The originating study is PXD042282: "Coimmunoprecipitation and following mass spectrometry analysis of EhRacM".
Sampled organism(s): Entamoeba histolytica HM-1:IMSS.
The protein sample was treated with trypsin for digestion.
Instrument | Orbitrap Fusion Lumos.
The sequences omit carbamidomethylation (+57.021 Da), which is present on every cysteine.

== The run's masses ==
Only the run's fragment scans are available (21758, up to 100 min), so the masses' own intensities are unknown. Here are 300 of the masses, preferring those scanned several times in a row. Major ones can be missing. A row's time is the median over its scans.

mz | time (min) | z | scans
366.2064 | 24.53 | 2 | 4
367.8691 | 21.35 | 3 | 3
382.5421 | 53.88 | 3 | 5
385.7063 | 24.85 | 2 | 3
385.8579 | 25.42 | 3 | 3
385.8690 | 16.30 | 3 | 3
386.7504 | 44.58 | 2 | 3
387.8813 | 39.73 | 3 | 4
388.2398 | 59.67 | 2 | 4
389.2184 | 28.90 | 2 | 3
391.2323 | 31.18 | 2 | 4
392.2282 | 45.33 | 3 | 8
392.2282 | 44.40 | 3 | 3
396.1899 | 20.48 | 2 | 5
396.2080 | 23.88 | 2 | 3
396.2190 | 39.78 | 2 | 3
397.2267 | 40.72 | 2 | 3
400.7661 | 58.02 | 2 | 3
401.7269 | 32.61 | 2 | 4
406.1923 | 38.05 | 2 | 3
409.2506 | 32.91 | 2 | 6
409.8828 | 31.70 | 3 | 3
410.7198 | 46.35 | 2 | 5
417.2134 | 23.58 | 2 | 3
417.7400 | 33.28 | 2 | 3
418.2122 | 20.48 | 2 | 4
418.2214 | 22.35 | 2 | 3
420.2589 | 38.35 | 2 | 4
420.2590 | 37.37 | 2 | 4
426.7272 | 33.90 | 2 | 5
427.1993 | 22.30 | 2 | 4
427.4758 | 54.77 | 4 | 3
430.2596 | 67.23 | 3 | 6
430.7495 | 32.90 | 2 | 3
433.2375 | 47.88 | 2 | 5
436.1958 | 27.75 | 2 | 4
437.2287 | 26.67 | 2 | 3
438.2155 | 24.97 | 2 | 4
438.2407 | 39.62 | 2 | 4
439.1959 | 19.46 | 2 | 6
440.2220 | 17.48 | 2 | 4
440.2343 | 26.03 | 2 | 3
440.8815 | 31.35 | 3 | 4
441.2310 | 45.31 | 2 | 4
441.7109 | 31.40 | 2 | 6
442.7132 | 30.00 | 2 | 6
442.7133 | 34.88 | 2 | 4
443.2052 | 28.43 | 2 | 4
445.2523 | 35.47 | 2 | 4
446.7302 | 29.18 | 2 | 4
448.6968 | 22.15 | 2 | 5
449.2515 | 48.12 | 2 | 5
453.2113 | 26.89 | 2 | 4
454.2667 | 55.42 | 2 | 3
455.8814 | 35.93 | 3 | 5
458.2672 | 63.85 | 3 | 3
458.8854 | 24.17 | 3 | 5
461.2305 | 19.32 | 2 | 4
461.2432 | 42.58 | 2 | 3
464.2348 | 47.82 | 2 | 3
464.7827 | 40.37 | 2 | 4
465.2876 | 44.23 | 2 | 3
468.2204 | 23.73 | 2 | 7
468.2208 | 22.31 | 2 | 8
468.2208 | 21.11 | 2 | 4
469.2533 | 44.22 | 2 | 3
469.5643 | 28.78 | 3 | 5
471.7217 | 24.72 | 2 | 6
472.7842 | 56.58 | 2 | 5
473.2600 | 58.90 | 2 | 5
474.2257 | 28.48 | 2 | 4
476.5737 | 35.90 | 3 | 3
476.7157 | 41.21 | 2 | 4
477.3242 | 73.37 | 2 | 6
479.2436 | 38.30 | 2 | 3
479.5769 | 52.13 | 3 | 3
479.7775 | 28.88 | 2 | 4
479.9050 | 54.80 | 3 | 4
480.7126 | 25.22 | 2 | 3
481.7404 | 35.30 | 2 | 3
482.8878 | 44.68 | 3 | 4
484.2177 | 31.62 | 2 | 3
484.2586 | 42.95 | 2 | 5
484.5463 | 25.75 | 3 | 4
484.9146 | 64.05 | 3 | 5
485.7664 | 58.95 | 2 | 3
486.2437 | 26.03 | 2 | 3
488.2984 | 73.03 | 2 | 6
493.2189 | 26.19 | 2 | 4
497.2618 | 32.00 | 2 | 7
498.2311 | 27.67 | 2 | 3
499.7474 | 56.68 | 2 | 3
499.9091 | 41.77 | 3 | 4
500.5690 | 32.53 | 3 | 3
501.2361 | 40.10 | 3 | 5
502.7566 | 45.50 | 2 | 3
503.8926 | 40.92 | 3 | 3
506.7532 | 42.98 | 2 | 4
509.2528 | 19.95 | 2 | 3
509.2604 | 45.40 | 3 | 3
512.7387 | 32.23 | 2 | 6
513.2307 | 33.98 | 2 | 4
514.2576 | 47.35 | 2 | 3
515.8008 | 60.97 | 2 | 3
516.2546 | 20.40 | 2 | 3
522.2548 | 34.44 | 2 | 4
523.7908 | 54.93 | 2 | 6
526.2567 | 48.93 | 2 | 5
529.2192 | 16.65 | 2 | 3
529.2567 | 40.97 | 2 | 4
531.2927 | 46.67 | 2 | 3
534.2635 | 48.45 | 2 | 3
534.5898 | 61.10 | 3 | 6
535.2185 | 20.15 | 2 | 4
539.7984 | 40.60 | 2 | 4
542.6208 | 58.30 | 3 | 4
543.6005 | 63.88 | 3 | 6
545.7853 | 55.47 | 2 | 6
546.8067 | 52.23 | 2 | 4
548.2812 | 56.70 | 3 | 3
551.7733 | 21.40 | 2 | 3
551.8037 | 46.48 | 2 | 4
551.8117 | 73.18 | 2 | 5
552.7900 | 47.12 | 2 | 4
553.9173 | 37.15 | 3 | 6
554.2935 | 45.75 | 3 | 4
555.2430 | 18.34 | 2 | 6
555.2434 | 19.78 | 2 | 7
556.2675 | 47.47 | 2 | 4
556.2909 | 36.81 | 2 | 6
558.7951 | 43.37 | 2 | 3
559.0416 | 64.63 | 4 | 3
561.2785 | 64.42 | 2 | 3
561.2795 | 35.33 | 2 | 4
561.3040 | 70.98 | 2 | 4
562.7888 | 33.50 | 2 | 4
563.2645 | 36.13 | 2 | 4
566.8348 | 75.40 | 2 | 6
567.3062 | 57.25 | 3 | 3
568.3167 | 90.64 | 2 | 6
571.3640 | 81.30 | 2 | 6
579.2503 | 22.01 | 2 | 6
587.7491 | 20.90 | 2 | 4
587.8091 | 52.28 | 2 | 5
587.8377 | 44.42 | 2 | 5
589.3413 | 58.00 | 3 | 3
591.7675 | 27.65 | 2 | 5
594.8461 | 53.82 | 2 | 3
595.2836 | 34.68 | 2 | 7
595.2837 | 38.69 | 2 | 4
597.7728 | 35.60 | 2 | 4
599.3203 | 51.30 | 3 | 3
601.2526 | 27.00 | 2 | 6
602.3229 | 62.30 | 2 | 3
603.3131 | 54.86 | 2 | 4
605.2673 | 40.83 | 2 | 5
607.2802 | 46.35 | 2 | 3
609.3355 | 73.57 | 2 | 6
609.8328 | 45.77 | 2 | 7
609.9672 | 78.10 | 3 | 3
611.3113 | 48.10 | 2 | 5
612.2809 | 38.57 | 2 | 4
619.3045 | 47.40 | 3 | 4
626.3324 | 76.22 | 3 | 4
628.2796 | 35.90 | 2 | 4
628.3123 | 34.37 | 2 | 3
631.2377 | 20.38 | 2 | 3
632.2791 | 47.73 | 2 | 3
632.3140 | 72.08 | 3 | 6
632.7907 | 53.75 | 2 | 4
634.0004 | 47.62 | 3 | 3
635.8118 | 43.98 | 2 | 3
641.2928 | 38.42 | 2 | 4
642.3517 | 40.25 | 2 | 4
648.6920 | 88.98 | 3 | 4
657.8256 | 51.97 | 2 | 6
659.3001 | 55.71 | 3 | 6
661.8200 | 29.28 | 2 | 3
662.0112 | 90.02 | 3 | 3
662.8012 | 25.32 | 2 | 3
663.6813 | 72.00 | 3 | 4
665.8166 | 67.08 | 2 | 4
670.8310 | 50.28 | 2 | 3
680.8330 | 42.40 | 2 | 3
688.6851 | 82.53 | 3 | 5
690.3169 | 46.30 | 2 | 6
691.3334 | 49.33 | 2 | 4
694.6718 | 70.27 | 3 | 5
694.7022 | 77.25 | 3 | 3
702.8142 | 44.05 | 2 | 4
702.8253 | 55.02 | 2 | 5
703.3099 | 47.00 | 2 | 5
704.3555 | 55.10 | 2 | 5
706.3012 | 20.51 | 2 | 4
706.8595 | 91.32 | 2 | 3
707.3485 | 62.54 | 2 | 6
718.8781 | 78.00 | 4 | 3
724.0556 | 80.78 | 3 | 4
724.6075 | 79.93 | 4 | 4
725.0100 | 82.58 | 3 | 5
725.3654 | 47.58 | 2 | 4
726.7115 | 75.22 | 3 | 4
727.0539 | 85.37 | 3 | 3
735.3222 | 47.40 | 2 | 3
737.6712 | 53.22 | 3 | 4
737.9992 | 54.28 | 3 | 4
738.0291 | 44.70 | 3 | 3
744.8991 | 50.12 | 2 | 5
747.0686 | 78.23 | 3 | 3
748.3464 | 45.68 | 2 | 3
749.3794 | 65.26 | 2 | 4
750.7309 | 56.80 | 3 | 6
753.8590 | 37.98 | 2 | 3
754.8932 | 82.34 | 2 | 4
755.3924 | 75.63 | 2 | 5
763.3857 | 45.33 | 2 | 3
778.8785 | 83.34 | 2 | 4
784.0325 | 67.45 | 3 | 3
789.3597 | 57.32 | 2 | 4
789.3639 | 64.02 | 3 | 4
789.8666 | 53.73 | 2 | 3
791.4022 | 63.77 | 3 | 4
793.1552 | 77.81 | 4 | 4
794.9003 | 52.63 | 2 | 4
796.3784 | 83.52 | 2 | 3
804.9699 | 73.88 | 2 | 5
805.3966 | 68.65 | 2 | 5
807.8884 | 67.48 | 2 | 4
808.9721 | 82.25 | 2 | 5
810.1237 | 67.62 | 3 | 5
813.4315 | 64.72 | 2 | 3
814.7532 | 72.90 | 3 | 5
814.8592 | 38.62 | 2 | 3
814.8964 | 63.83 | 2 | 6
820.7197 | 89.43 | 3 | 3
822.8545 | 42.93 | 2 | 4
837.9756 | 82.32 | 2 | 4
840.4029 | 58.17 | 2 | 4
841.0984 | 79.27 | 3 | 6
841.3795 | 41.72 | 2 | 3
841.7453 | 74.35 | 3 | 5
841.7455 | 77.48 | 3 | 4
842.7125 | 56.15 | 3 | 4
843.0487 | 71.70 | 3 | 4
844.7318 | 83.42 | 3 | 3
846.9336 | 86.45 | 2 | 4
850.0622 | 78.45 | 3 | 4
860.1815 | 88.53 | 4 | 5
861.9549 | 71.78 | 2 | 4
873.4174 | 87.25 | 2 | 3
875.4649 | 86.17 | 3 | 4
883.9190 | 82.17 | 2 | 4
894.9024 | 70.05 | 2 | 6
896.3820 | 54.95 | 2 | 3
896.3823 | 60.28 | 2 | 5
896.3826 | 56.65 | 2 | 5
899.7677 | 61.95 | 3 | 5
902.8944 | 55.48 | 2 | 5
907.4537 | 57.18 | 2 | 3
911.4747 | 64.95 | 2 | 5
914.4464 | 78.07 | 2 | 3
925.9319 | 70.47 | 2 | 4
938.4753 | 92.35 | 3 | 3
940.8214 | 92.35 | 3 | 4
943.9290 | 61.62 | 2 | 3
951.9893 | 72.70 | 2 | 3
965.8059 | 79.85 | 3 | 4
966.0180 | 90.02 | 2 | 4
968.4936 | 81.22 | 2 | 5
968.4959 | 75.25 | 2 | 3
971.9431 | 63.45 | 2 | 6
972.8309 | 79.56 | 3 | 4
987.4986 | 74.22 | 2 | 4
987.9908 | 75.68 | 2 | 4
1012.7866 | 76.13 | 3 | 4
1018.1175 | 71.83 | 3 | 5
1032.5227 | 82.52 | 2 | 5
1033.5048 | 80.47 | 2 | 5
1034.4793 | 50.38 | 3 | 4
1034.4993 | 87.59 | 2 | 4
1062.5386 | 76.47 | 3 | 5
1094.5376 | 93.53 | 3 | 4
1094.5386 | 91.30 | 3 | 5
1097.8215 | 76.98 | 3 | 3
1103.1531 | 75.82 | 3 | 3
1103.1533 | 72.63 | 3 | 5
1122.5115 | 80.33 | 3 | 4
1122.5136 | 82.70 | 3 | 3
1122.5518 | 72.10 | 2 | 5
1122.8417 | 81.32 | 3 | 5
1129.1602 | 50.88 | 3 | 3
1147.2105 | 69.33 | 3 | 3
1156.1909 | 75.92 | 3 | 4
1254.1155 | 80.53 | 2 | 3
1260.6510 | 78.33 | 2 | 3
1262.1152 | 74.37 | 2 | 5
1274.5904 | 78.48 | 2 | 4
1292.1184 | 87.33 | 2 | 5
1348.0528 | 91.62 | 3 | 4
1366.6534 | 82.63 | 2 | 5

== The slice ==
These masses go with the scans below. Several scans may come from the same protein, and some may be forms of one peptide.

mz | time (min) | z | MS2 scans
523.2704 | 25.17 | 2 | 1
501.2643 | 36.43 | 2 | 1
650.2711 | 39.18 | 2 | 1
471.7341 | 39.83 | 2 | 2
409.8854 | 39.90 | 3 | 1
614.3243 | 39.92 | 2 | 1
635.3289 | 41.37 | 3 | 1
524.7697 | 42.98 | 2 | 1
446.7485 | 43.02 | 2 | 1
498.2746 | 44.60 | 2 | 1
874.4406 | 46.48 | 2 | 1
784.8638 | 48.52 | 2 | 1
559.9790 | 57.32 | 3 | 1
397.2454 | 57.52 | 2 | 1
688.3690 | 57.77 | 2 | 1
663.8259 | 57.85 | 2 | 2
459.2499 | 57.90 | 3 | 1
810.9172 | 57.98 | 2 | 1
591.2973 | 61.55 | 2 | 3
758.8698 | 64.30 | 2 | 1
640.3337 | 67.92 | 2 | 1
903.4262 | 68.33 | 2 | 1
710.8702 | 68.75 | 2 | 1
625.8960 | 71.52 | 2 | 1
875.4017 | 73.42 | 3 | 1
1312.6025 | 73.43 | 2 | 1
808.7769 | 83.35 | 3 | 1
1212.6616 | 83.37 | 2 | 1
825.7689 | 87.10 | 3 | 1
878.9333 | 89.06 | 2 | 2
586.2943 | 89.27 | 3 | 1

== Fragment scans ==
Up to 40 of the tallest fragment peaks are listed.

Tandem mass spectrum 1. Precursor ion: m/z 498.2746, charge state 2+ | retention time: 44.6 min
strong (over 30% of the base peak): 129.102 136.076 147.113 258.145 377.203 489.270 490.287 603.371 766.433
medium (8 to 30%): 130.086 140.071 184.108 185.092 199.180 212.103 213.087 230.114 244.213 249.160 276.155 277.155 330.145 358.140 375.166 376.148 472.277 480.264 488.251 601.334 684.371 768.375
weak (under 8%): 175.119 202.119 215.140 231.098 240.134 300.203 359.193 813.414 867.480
Ranked matches:
1) QTYLLTEK 99%
Peaks accounted for:
129.102 y1-H2O
130.086 y1-NH3
136.076 immonium Y
147.113 y1
202.119 a2
212.103 b2-H2O
213.087 b2-NH3
215.140 int LT
230.114 b2
231.098 int TE
249.160 int YL-CO
258.145 y2-H2O
276.155 y2
277.155 int YL
359.193 y3-H2O
375.166 b3-H2O
376.148 b3-NH3
377.203 y3
472.277 y4-H2O
488.251 b4-H2O
489.270 p-H2O²⁺
490.287 y4
601.334 b5-H2O
603.371 y5
766.433 y6
867.480 y7

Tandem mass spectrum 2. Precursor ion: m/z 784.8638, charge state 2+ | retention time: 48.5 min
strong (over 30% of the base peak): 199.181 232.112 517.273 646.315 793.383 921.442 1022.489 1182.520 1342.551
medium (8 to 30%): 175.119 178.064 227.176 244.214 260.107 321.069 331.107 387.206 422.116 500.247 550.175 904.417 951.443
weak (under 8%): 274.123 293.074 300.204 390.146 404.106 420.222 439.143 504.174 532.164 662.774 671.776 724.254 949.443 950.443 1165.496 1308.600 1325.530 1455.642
Ranked matches:
1) IICCTQFEPSSAR 99%
Peaks accounted for:
175.119 y1
199.181 a2
227.176 b2
274.123 int IC
293.074 int CC-CO
321.069 int CC
387.206 b3
390.146 int CTQ
404.106 int CCT-H2O
420.222 y4
422.116 int CCT
500.247 y5-NH3
517.273 y5
550.175 int CCTQ
646.315 y6
662.774 y11-H2O²⁺
671.776 y11²⁺
793.383 y7
904.417 y8-NH3
921.442 y8
1022.489 y9
1165.496 y10-NH3
1182.520 y10
1325.530 y11-NH3
1342.551 y11
1455.642 y12

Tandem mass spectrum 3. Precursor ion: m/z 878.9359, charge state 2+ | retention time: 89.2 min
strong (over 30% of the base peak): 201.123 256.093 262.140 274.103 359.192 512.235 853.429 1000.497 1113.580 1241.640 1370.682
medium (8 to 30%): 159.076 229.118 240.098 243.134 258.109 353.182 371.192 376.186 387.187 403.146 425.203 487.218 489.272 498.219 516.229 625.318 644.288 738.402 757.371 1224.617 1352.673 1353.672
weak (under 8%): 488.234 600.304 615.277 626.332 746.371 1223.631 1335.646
Ranked matches:
1) ASDIEQLFDLISYDK 99%
Peaks accounted for:
159.076 b2
201.123 int IS
229.118 int DI
240.098 int EQ-H2O
243.134 int IE
256.093 b3-H2O
258.109 int EQ
262.140 y2
274.103 b3
353.182 int IEQ-H2O
359.192 a4
371.192 int IEQ
376.186 int LFD
387.187 b4
425.203 y3
488.234 a5
489.272 int LFDL
498.219 b5-H2O
512.235 y4
516.229 b5
625.318 y5
644.288 b6
738.402 y6
757.371 b7
853.429 y7
1000.497 y8
1113.580 y9
1223.631 y10-H2O
1224.617 y10-NH3
1241.640 y10
1352.673 y11-H2O
1353.672 y11-H2O 13C
1370.682 y11

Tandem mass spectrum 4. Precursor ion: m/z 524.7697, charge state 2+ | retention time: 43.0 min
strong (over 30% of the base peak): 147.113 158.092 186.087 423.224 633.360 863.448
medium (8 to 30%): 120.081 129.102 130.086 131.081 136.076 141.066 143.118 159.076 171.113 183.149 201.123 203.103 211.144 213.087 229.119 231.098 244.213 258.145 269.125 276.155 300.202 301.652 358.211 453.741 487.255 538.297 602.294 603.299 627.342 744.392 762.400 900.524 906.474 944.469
Ranked matches:
1) NATEPIFEK 99%
Peaks accounted for:
120.081 immonium F
129.102 y1-H2O
130.086 y1-NH3
147.113 y1
158.092 a2
183.149 int PI-CO
186.087 b2
203.103 int TE-CO
211.144 int PI
213.087 int TE-H2O
231.098 int TE
258.145 y2-H2O
269.125 b3-H2O
276.155 y2
358.211 int PIF
423.224 y3
487.255 int EPIF
633.360 y5
744.392 y6-H2O
762.400 y6
863.448 y7

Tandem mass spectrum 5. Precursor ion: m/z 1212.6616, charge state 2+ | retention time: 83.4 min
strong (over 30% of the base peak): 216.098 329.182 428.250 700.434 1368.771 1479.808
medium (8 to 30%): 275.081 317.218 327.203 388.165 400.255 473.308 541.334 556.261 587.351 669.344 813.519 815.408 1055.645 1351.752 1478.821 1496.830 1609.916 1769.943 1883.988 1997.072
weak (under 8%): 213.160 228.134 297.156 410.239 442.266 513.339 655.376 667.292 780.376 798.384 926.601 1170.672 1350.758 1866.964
Ranked matches:
1) TNIVINCIQPTDELILNGVGIK 99%
Peaks accounted for:
213.160 int IV
216.098 b2
228.134 int NI
275.081 int NC
317.218 y3
327.203 int NIV
329.182 b3
388.165 int INC
400.255 a4
410.239 b4-H2O
428.250 b4
473.308 y5
513.339 a5
541.334 b5
556.261 int PTDEL
587.351 y6
655.376 b6
669.344 int PTDELI
700.434 y7
798.384 b7-NH3
813.519 y8
815.408 b7
926.601 y9
1055.645 y10
1170.672 y11
1350.758 y13-H2O
1351.752 y13-NH3
1368.771 y13
1478.821 y14-H2O
1479.808 y14-NH3
1496.830 y14
1609.916 y15
1769.943 y16
1866.964 y17-NH3
1883.988 y17
1997.072 y18

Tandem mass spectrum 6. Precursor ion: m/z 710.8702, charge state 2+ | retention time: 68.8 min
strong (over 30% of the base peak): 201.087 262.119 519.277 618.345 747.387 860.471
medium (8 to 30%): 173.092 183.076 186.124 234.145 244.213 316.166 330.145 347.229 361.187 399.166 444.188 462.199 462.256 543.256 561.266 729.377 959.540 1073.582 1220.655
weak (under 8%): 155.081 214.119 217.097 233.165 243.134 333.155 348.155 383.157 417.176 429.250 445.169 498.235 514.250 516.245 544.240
Ranked matches:
1) EAFNVIEVGDLSK 99%
Peaks accounted for:
173.092 a2
183.076 b2-H2O
186.124 int NV-CO
201.087 b2
214.119 int NV
234.145 y2
243.134 int IE
262.119 int FN
330.145 b3-H2O
333.155 int AFN
347.229 y3
348.155 b3
361.187 int FNV
444.188 b4-H2O
445.169 b4-NH3
462.199 b4
462.256 y4
519.277 y5
543.256 b5-H2O
544.240 b5-NH3
561.266 b5
618.345 y6
729.377 y7-H2O
747.387 y7
860.471 y8
959.540 y9
1073.582 y10
1220.655 y11

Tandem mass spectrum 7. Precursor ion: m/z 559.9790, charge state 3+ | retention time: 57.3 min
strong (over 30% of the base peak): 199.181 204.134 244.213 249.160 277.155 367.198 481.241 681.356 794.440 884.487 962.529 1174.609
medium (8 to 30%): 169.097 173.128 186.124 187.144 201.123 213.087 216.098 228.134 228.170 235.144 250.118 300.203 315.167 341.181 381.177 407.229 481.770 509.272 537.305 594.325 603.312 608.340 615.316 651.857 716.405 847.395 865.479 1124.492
Ranked matches:
1) IYVKPDPALSLNYGK 99%
Peaks accounted for:
169.097 int PA
173.128 int LS-CO
186.124 y2-H2O
201.123 int LS
204.134 y2
213.087 int PD
228.134 int LN
228.170 int VK
249.160 a2
277.155 b2
315.167 int SLN
341.181 y6²⁺
367.198 y3
381.177 int PDPA
407.229 b7²⁺
481.241 y4
481.770 y9²⁺
594.325 y5
651.857 y12²⁺
681.356 y6
794.440 y7
865.479 y8
884.487 b8
962.529 y9
1174.609 y11

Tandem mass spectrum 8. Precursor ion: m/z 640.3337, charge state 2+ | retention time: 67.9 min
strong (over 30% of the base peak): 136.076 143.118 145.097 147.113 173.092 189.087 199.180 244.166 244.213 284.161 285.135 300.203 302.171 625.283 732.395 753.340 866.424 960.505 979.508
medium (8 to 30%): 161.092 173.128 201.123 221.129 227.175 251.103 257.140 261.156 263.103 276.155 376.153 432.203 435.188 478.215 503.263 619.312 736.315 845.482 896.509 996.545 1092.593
Ranked matches:
1) ATFDIIM[Oxidation]EVPK 99%
Peaks accounted for:
145.097 a2
147.113 y1
173.092 b2
244.166 y2
376.153 int M[Oxidation]EV
435.188 b4
619.312 y5
732.395 y6
845.482 y7
896.509 y8-CH4SO
960.505 y8

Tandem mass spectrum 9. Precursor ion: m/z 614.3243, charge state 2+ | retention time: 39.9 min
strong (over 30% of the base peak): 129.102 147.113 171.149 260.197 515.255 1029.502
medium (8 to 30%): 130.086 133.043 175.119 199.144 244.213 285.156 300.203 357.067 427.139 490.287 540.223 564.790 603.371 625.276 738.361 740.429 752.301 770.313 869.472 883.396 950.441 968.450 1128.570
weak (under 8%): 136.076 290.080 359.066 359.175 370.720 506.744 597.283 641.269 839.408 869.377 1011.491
Ranked matches:
1) VVCEHLTELK 99%
Peaks accounted for:
129.102 y1-H2O
130.086 y1-NH3
133.043 immonium C(cam)
147.113 y1
171.149 a2
199.144 b2
260.197 y2
290.080 int CE
359.175 b3
370.720 y6²⁺
427.139 int CEH
490.287 y4
506.744 y8-NH3²⁺
515.255 y8²⁺
540.223 int CEHL
564.790 y9²⁺
597.283 a5
603.371 y5
625.276 b5
738.361 b6
740.429 y6
839.408 b7
869.472 y7
950.441 b8-H2O
968.450 b8
1011.491 y8-H2O
1029.502 y8
1128.570 y9

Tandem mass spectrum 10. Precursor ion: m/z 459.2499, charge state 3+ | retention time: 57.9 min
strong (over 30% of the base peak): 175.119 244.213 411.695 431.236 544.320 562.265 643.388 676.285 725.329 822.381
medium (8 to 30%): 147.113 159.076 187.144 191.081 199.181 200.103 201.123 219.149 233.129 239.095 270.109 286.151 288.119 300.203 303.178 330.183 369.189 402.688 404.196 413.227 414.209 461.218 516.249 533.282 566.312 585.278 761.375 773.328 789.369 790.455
Ranked matches:
1) GTEVAQFVIQQR 99%
Peaks accounted for:
159.076 b2
175.119 y1
270.109 b3-H2O
286.151 y2-NH3
288.119 b3
303.178 y2
413.227 y3-H2O
414.209 y3-NH3
431.236 y3
544.320 y4
643.388 y5
790.455 y6

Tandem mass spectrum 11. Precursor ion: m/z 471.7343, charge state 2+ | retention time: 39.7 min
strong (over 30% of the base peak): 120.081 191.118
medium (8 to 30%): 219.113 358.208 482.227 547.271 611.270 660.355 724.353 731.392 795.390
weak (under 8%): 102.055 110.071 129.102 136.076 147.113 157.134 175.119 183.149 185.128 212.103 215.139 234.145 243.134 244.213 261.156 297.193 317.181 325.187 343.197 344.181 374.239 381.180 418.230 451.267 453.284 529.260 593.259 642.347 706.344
Ranked matches:
1) FALETM[Oxidation]SK 99%
Peaks accounted for:
102.055 immonium E
120.081 immonium F
129.102 y1-H2O
147.113 y1
157.134 int AL-CO
185.128 int AL
191.118 a2
215.139 int LE-CO
219.113 b2
234.145 y2
243.134 int LE
317.181 y3-CH4SO
344.181 int LET
381.180 y3
418.230 y4-CH4SO
482.227 y4
547.271 y5-CH4SO
593.259 y5-H2O
611.270 y5
660.355 y6-CH4SO
706.344 y6-H2O
724.353 y6
731.392 y7-CH4SO
795.390 y7

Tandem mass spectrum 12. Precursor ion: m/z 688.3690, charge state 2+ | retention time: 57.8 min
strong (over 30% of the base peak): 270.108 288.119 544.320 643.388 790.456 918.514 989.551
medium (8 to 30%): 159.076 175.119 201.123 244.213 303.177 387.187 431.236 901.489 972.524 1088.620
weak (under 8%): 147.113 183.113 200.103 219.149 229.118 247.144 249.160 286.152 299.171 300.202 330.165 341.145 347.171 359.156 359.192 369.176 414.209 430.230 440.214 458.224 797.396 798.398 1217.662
The same neutral mass as scan 10, at another charge and at about the same time. Recurring here: that scan's b2, b3, y1, y2, y3, y4, y5 and y6.
Ranked matches:
1) GTEVAQFVIQQR 99%
Peaks accounted for:
159.076 b2
175.119 y1
200.103 int AQ
201.123 int EV-CO
219.149 int FV-CO
229.118 int EV
247.144 int FV
270.108 b3-H2O
286.152 y2-NH3
288.119 b3
299.171 int VAQ
303.177 y2
330.165 int TEV
347.171 int AQF
359.192 a4
369.176 b4-H2O
387.187 b4
414.209 y3-NH3
430.230 a5
431.236 y3
440.214 b5-H2O
458.224 b5
544.320 y4
643.388 y5
790.456 y6
901.489 y7-NH3
918.514 y7
972.524 y8-NH3
989.551 y8
1088.620 y9
1217.662 y10

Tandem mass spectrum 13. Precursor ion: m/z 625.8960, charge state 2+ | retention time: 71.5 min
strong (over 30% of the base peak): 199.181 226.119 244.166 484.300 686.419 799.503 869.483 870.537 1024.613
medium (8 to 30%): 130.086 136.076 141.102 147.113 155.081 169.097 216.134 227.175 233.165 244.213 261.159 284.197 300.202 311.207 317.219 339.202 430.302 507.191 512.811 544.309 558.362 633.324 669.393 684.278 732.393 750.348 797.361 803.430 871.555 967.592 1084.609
Ranked matches:
1) LLGPALQQLGLK 99%
Peaks accounted for:
130.086 y1-NH3
141.102 int PA-CO
147.113 y1
155.081 int GP
169.097 int PA
199.181 a2
226.119 int GPA
227.175 b2
284.197 b3
317.219 y3
339.202 int LGPA
430.302 y4
484.300 y9²⁺
512.811 y10²⁺
558.362 y5
669.393 y6-NH3
686.419 y6
799.503 y7
870.537 y8
967.592 y9
1024.613 y10
Another precursor seems to contribute: HNEM[Oxidation]GVIFIEQVSKPLENLQR, charge 4, m/z 625.08; its peaks: b6 684.278, b7 797.361, y7 869.483, y9 1084.609

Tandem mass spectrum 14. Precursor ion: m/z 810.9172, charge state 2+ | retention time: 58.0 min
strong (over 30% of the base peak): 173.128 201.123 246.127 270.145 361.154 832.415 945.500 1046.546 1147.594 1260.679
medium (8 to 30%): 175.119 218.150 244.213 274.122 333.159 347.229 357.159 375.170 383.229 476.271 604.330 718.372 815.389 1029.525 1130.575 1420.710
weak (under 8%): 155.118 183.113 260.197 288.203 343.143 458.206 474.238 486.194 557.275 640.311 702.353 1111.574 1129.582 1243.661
Ranked matches:
1) SLCLTTLNNQESIK 99%
Peaks accounted for:
173.128 a2
183.113 b2-H2O
201.123 b2
246.127 int LC-CO
260.197 y2
274.122 int LC
333.159 a3
343.143 b3-H2O
347.229 y3
357.159 int CLT-H2O
361.154 b3
375.170 int CLT
474.238 b4
476.271 y4
486.194 int NNQE
557.275 b5-H2O
604.330 y5
718.372 y6
815.389 y7-NH3
832.415 y7
945.500 y8
1029.525 y9-NH3
1046.546 y9
1129.582 y10-H2O
1130.575 y10-NH3
1147.594 y10
1243.661 y11-NH3
1260.679 y11
1420.710 y12

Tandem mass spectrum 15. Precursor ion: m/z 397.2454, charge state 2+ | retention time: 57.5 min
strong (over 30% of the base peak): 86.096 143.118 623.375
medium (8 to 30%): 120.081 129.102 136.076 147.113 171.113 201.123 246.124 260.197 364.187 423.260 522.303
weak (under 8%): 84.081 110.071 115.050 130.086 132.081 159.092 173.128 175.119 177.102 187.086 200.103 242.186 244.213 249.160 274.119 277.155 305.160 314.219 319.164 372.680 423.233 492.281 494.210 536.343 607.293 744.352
Ranked matches:
1) GISLYLK 90%
Peaks accounted for:
84.081 immonium K-NH3
86.096 immonium L/I
129.102 y1-H2O
130.086 y1-NH3
136.076 immonium Y
143.118 a2
147.113 y1
171.113 b2
173.128 int IS-CO
201.123 int IS
242.186 y2-H2O
249.160 int LY-CO
260.197 y2
277.155 int LY
364.187 int SLY
423.260 y3
536.343 y4
623.375 y5

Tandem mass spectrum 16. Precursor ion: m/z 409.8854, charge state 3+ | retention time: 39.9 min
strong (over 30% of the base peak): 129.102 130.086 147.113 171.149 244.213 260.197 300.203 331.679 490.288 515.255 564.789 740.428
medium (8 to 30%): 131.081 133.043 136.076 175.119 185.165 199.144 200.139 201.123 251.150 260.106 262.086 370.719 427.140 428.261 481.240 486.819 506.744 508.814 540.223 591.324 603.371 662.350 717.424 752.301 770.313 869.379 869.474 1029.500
Same neutral mass as scan 9, at another charge and at about the same time. Shared peaks include scan 9's y4, y5, y6, y6²⁺, y7, y8, y8²⁺ and y9²⁺.
Ranked matches:
1) VVCEHLTELK 99%
Peaks accounted for:
129.102 y1-H2O
130.086 y1-NH3
133.043 immonium C(cam)
147.113 y1
171.149 a2
199.144 b2
251.150 int HL
260.106 int VC
260.197 y2
370.719 y6²⁺
427.140 int CEH
481.240 int EHLT
490.288 y4
506.744 y8-NH3²⁺
515.255 y8²⁺
540.223 int CEHL
564.789 y9²⁺
603.371 y5
740.428 y6
869.474 y7
1029.500 y8

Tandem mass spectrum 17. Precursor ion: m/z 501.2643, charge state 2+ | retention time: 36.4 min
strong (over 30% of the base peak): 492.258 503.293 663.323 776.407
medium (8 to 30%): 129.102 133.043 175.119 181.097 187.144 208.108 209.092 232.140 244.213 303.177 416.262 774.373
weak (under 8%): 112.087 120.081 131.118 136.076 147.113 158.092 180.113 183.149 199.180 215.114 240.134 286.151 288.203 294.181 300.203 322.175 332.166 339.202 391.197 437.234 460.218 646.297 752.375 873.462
Ranked matches:
1) QPICSIAGR 99%
Peaks accounted for:
112.087 immonium R-NH3
133.043 immonium C(cam)
158.092 y1-NH3
175.119 y1
208.108 b2-H2O
209.092 b2-NH3
215.114 y2-NH3
232.140 y2
286.151 y3-NH3
303.177 y3
322.175 b3-NH3
332.166 y6²⁺
339.202 b3
416.262 y4
437.234 y8²⁺
492.258 p-H2O²⁺
503.293 y5
646.297 y6-NH3
663.323 y6
752.375 b7-H2O
776.407 y7
873.462 y8

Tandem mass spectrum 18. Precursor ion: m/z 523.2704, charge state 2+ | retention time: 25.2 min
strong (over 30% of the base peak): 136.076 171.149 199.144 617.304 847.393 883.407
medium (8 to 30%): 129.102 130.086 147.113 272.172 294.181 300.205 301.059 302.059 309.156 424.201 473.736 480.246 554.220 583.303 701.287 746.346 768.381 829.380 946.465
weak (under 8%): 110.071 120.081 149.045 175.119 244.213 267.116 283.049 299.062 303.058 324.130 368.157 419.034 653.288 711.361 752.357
Ranked matches:
1) VVTEHGEFK 99%
Peaks accounted for:
110.071 immonium H
120.081 immonium F
129.102 y1-H2O
130.086 y1-NH3
147.113 y1
171.149 a2
199.144 b2
294.181 y2
309.156 y5²⁺
324.130 int EHG
368.157 int TEH
424.201 y7²⁺
473.736 y8²⁺
480.246 y4
617.304 y5
746.346 y6
752.357 b7
829.380 y7-H2O
847.393 y7
946.465 y8

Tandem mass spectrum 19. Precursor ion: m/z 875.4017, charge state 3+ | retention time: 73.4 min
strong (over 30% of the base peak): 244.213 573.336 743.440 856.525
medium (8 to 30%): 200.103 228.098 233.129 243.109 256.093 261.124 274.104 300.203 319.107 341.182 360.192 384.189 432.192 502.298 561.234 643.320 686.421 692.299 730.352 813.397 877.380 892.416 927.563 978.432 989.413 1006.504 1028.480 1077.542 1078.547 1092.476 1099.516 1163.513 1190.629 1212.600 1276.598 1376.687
Ranked matches:
1) SACIEWNQPYVIANTM[Oxidation]STGFYR 99%
Peaks accounted for:
319.107 b3
360.192 int PYV
432.192 b4
561.234 b5
643.320 y5
730.352 y6
877.380 y7
978.432 y8
989.413 b8
1028.480 y9-CH4SO
1092.476 y9
1099.516 y10-CH4SO
1163.513 y10
1212.600 y11-CH4SO
1276.598 y11

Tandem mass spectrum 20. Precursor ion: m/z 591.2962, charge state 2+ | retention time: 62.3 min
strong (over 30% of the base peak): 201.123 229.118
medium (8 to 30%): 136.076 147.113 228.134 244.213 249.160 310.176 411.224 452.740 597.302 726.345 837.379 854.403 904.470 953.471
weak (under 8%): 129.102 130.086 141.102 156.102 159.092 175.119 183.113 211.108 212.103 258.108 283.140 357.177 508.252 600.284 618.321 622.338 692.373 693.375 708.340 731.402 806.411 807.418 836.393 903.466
Ranked matches:
1) DIVQEWTYK 99%
Peaks accounted for:
129.102 y1-H2O
130.086 y1-NH3
136.076 immonium Y
147.113 y1
159.092 immonium W
201.123 a2
211.108 b2-H2O
228.134 int VQ
229.118 b2
258.108 int QE
310.176 y2
357.177 int VQE
411.224 y3
597.302 y4
708.340 y5-H2O
726.345 y5
836.393 y6-H2O
837.379 y6-NH3
854.403 y6
953.471 y7

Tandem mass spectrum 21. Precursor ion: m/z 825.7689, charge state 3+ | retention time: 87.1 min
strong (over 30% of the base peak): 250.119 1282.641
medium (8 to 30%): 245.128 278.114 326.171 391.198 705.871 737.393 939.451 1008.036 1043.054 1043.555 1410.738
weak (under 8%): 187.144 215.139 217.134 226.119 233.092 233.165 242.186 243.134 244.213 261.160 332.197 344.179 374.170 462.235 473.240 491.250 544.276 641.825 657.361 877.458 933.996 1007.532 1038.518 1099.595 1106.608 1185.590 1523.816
Ranked matches:
1) NYLAFIETLKPFVSDTYQVAR 99%
Peaks accounted for:
187.144 int TL-CO
215.139 int TL
217.134 int PF-CO
233.165 int FI-CO
242.186 int LK
243.134 int IE
245.128 int PF
250.119 a2
261.160 int FI
278.114 b2
326.171 int IET-H2O
332.197 int LAF
344.179 int IET
374.170 b3-NH3
391.198 b3
462.235 b4
491.250 int FIET
641.825 y11²⁺
705.871 y12²⁺
737.393 y6
877.458 y15²⁺
933.996 y16²⁺
939.451 y8
1007.532 y17²⁺
1008.036 y17²⁺ 13C
1038.518 y9
1043.054 y18²⁺
1043.555 y18²⁺ 13C
1099.595 y19²⁺
1185.590 y10
1282.641 y11
1410.738 y12
1523.816 y13

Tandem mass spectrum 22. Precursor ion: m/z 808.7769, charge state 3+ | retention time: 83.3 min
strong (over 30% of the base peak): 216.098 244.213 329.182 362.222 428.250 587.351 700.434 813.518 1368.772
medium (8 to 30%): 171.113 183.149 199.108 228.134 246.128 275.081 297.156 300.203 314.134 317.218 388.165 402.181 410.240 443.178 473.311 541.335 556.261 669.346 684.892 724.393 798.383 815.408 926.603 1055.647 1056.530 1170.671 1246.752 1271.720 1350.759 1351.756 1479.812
Same neutral mass as scan 5, in a different charge state and at about the same time. The peaks in common include that scan's y5, y6, y7, y8, y9, y10, y11 and y13.
Ranked matches:
1) TNIVINCIQPTDELILNGVGIK 99%
Peaks accounted for:
171.113 int GI
199.108 int PT
216.098 b2
228.134 int NI
275.081 int NC
314.134 int PTD
317.218 y3
329.182 b3
388.165 int INC
402.181 int CIQ
410.240 b4-H2O
428.250 b4
443.178 int PTDE
473.311 y5
541.335 b5
556.261 int PTDEL
587.351 y6
669.346 int PTDELI
684.892 y13²⁺
700.434 y7
798.383 b7-NH3
813.518 y8
815.408 b7
926.603 y9
1055.647 y10
1170.671 y11
1271.720 y12
1350.759 y13-H2O
1351.756 y13-NH3
1368.772 y13
1479.812 y14-NH3

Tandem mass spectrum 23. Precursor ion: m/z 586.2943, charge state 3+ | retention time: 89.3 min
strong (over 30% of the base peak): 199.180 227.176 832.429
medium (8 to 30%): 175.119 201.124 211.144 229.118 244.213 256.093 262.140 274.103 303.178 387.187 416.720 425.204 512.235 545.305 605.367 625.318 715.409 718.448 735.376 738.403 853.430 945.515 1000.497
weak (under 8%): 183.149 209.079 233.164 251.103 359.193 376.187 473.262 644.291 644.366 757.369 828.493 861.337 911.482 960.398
Same neutral mass as scan 3, at another charge and at about the same time. The peaks in common include scan 3's b7, y2, y3, y4, y5, y6, y7 and y8.
Ranked matches:
1) ASDIEQLFDLISYDK 99%
Peaks accounted for:
256.093 b3-H2O
262.140 y2
274.103 b3
359.193 a4
376.187 int LFD
387.187 b4
425.204 y3
512.235 y4
625.318 y5
644.291 b6
738.403 y6
757.369 b7
853.430 y7
1000.497 y8

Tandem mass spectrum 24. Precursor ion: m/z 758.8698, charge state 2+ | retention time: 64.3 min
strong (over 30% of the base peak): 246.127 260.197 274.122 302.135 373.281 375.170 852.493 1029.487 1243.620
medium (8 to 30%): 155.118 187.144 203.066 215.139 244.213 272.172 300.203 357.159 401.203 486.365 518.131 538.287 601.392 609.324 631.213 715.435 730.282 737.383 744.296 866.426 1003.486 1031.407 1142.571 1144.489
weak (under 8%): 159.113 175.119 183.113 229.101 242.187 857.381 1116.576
Ranked matches:
1) CLTLYEQAYDIK 99%
Peaks accounted for:
187.144 int LT-CO
215.139 int LT
242.187 y2-H2O
246.127 a2
260.197 y2
274.122 b2
357.159 b3-H2O
375.170 b3
538.287 y4
609.324 y5
737.383 y6
866.426 y7
1029.487 y8
1142.571 y9
1243.620 y10

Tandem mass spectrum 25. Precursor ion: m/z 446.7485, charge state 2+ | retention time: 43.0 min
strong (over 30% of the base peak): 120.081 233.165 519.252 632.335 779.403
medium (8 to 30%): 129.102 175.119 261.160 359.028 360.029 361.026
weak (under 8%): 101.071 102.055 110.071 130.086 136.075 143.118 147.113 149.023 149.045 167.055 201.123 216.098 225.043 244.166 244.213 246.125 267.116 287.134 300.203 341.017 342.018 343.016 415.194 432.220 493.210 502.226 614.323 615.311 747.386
Ranked matches:
1) LFISQER 95%
Peaks accounted for:
101.071 immonium Q
102.055 immonium E
120.081 immonium F
175.119 y1
201.123 int IS
216.098 int SQ
233.165 a2
261.160 b2
287.134 y2-NH3
415.194 y3-NH3
432.220 y3
502.226 y4-NH3
519.252 y4
614.323 y5-H2O
615.311 y5-NH3
632.335 y5
779.403 y6

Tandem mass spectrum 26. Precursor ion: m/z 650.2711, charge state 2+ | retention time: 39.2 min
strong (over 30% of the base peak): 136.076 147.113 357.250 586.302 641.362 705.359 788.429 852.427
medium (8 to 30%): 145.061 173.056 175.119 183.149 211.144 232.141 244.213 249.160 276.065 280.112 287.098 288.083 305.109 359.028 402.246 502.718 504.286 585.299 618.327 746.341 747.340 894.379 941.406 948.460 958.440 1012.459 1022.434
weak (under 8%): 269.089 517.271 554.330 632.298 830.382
Ranked matches:
1) GDDCFSNM[Oxidation]PIK 99%
Peaks accounted for:
145.061 a2
147.113 y1
173.056 b2
288.083 b3
357.250 y3
504.286 y4
554.330 y5-CH4SO
618.327 y5
641.362 y6-CH4SO
705.359 y6
788.429 y7-CH4SO
852.427 y7
948.460 y8-CH4SO
1012.459 y8
Another precursor seems to contribute: YIQM[Oxidation]NDDGIGR, charge 2, m/z 649.30; its peaks: y1 175.119, y2 232.141, y4 402.246, y5 517.271, y6 632.298, y7 746.341

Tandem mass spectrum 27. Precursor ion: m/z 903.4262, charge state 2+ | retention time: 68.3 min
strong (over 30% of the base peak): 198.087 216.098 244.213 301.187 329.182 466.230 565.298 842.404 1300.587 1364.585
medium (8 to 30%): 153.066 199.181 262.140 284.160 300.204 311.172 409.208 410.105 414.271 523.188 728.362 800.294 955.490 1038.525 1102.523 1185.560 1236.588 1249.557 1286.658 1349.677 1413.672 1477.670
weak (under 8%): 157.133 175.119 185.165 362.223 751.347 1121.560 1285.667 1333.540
Ranked matches:
1) GSALIDM[Oxidation]M[Oxidation]INYVGFDK 99%
Peaks accounted for:
198.087 b3-H2O
216.098 b3
262.140 y2
301.187 a4
311.172 b4-H2O
329.182 b4
409.208 y3
410.105 int DM[Oxidation]M[Oxidation]
466.230 y4
523.188 int IDM[Oxidation]M[Oxidation]
565.298 y5
728.362 y6
842.404 y7
955.490 y8
1038.525 y9-CH4SO
1102.523 y9
1185.560 y10-CH4SO
1249.557 y10
1300.587 y11-CH4SO
1364.585 y11
1413.672 y12-CH4SO
1477.670 y12

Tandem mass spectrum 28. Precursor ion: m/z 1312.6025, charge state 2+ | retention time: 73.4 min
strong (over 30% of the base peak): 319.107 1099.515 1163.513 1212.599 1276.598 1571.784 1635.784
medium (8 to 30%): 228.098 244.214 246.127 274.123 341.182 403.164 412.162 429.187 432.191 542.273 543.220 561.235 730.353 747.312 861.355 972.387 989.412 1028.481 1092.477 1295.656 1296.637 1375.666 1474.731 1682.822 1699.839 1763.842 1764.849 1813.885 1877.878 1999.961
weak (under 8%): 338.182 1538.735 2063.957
The same neutral mass as scan 19, in a different charge state and at about the same time. The peaks in common include that scan's b3, b4, b5, b8, y6, y9, y10 and y11.
Ranked matches:
1) SACIEWNQPYVIANTM[Oxidation]STGFYR 99%
Peaks accounted for:
246.127 int CI-CO
274.123 int CI
319.107 b3
338.182 y2
403.164 int CIE
429.187 int WNQ
432.191 b4
542.273 y4
543.220 b5-H2O
561.235 b5
730.353 y6
747.312 b6
861.355 b7
972.387 b8-NH3
989.412 b8
1028.481 y9-CH4SO
1092.477 y9
1099.515 y10-CH4SO
1163.513 y10
1212.599 y11-CH4SO
1276.598 y11
1375.666 y12
1474.731 y13-CH4SO
1538.735 y13
1571.784 y14-CH4SO
1635.784 y14
1699.839 y15-CH4SO
1763.842 y15
1764.849 y15 13C
1813.885 y16-CH4SO
1877.878 y16
1999.961 y17-CH4SO
2063.957 y17

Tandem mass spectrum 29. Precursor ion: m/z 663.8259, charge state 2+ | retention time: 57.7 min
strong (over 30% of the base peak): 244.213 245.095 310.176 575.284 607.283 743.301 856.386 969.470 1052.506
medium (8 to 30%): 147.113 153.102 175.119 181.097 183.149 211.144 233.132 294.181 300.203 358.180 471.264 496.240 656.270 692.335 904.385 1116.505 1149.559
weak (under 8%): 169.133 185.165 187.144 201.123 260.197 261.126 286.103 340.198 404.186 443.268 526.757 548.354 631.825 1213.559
Ranked matches:
1) IPM[Oxidation]ILSCGEYK 99%
Peaks accounted for:
147.113 y1
183.149 a2
201.123 int LS
211.144 b2
233.132 int M[Oxidation]I-CO
245.095 int PM[Oxidation]
261.126 int M[Oxidation]I
294.181 b3-CH4SO
310.176 y2
358.180 b3
443.268 a4
471.264 b4
496.240 y4
575.284 y10-CH4SO²⁺
607.283 y10²⁺
631.825 p-CH4SO²⁺
656.270 y5
743.301 y6
856.386 y7
969.470 y8
1052.506 y9-CH4SO
1116.505 y9
1149.559 y10-CH4SO
1213.559 y10

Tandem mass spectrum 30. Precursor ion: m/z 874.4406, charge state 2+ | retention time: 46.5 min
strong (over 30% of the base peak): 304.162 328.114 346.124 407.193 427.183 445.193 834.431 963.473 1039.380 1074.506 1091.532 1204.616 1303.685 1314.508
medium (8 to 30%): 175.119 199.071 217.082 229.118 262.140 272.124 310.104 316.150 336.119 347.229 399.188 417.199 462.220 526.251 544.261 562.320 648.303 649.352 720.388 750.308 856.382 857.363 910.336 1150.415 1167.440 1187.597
Ranked matches:
1) ESEVVLQENASSQSLK 99%
Peaks accounted for:
199.071 b2-H2O
217.082 b2
229.118 int EV
316.150 int SEV
328.114 b3-H2O
346.124 b3
347.229 y3
417.199 a4
427.183 b4-H2O
445.193 b4
526.251 b5-H2O
544.261 b5
562.320 y5
649.352 y6
720.388 y7
834.431 y8
963.473 y9
1074.506 y10-NH3
1091.532 y10
1187.597 y11-NH3
1204.616 y11
1303.685 y12

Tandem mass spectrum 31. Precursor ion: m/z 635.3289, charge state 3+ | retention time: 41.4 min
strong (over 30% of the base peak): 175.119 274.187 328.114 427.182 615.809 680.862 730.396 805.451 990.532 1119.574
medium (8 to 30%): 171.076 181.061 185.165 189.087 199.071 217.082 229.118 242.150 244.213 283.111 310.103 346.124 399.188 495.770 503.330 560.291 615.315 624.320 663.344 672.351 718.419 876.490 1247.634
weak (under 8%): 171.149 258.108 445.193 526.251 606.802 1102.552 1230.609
Relative to scan 30, this peptide measures about 156.10 Da heavier. Shared peaks include scan 30's b2, b3 and b4. Moved by the same mass: scan 30's y3 to 503.330 (y4 here), y5 to 718.419 (y6 here), y6 to 805.451 (y7 here), y7 to 876.490 (y8 here), y8 to 990.532 (y9 here).
Ranked matches:
1) ESEVVLQENASSQSLKR 99%
Peaks accounted for:
175.119 y1
189.087 a2
199.071 b2-H2O
217.082 b2
229.118 int EV
242.150 int LQ
258.108 int QE
328.114 b3-H2O
346.124 b3
427.182 b4-H2O
445.193 b4
495.770 y9²⁺
503.330 y4
526.251 b5-H2O
560.291 y10²⁺
615.315 y11-H2O²⁺
615.809 y11-NH3²⁺
624.320 y11²⁺
672.351 y12-NH3²⁺
680.862 y12²⁺
718.419 y6
730.396 y13²⁺
805.451 y7
876.490 y8
990.532 y9
1102.552 y10-NH3
1119.574 y10
1230.609 y11-NH3
1247.634 y11

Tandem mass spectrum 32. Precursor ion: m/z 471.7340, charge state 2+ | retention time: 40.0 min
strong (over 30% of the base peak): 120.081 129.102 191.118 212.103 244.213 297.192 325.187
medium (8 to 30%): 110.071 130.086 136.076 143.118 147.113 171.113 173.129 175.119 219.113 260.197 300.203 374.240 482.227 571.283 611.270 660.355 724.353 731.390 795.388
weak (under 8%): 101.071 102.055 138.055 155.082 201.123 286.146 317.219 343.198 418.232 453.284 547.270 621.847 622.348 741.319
The same precursor as scan 11 and at about the same time. Shared peaks include scan 11's b2, y1, y4, y5, y6 and y7.
Ranked matches:
1) FALETM[Oxidation]SK 99%
Peaks accounted for:
102.055 immonium E
120.081 immonium F
129.102 y1-H2O
130.086 y1-NH3
147.113 y1
191.118 a2
219.113 b2
418.232 y4-CH4SO
482.227 y4
547.270 y5-CH4SO
611.270 y5
660.355 y6-CH4SO
724.353 y6
731.390 y7-CH4SO
795.388 y7

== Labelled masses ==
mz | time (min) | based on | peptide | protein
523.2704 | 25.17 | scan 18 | VVTEHGEFK | Aminopeptidase (C4M0L4)
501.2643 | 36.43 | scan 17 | QPICSIAGR | Aminopeptidase (C4M0L4)
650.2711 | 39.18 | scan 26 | GDDCFSNM[Oxidation]PIK | Aminopeptidase (C4M0L4)
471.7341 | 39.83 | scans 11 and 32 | FALETM[Oxidation]SK | Aminopeptidase (C4M0L4)
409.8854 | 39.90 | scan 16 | VVCEHLTELK | Aminopeptidase (C4M0L4)
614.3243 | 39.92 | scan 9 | VVCEHLTELK | Aminopeptidase (C4M0L4)
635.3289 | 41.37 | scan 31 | ESEVVLQENASSQSLKR | Aminopeptidase (C4M0L4)
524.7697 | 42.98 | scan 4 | NATEPIFEK | Aminopeptidase (C4M0L4)
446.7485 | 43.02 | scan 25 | LFISQER | Aminopeptidase (C4M0L4)
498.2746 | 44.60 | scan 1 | QTYLLTEK | Aminopeptidase (C4M0L4)
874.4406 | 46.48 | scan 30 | ESEVVLQENASSQSLK | Aminopeptidase (C4M0L4)
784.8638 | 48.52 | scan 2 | IICCTQFEPSSAR | Aminopeptidase (C4M0L4)
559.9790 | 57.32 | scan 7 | IYVKPDPALSLNYGK | Aminopeptidase (C4M0L4)
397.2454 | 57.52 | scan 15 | GISLYLK | Aminopeptidase (C4M0L4)
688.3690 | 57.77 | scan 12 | GTEVAQFVIQQR | Aminopeptidase (C4M0L4)
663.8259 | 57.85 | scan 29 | IPM[Oxidation]ILSCGEYK | Aminopeptidase (C4M0L4)
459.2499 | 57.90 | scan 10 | GTEVAQFVIQQR | Aminopeptidase (C4M0L4)
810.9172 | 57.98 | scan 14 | SLCLTTLNNQESIK | Aminopeptidase (C4M0L4)
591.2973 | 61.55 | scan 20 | DIVQEWTYK | Aminopeptidase (C4M0L4)
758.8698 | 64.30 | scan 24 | CLTLYEQAYDIK | Aminopeptidase (C4M0L4)
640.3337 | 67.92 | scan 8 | ATFDIIM[Oxidation]EVPK | Aminopeptidase (C4M0L4)
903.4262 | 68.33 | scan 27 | GSALIDM[Oxidation]M[Oxidation]INYVGFDK | Aminopeptidase (C4M0L4)
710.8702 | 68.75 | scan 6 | EAFNVIEVGDLSK | Aminopeptidase (C4M0L4)
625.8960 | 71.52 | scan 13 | LLGPALQQLGLK | Aminopeptidase (C4M0L4)
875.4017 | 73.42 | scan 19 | SACIEWNQPYVIANTM[Oxidation]STGFYR | Aminopeptidase (C4M0L4)
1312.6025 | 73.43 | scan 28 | SACIEWNQPYVIANTM[Oxidation]STGFYR | Aminopeptidase (C4M0L4)
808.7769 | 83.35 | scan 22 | TNIVINCIQPTDELILNGVGIK | Aminopeptidase (C4M0L4)
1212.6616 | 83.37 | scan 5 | TNIVINCIQPTDELILNGVGIK | Aminopeptidase (C4M0L4)
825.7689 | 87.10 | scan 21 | NYLAFIETLKPFVSDTYQVAR | Aminopeptidase (C4M0L4)
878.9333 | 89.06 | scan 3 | ASDIEQLFDLISYDK | Aminopeptidase (C4M0L4)
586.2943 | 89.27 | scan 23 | ASDIEQLFDLISYDK | Aminopeptidase (C4M0L4)

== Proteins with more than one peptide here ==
- Scans 1, 2, 3, 4, 5, 6, 7, 8, 9, 10, 11, 12, 13, 14, 15, 16, 17, 18, 19, 20, 21, 22, 23, 24, 25, 26, 27, 28, 29, 30, 31 and 32: 26 peptides of Aminopeptidase (EHI_008380, C4M0L4). These scans cover residues 16-52, 120-132, 145-175, 224-243, 272-288, 370-400, 404-410, 436-444, 459-465, 476-516, 557-587, 592-603, 606-617, 631-657 and 664-681 of its 827 residues.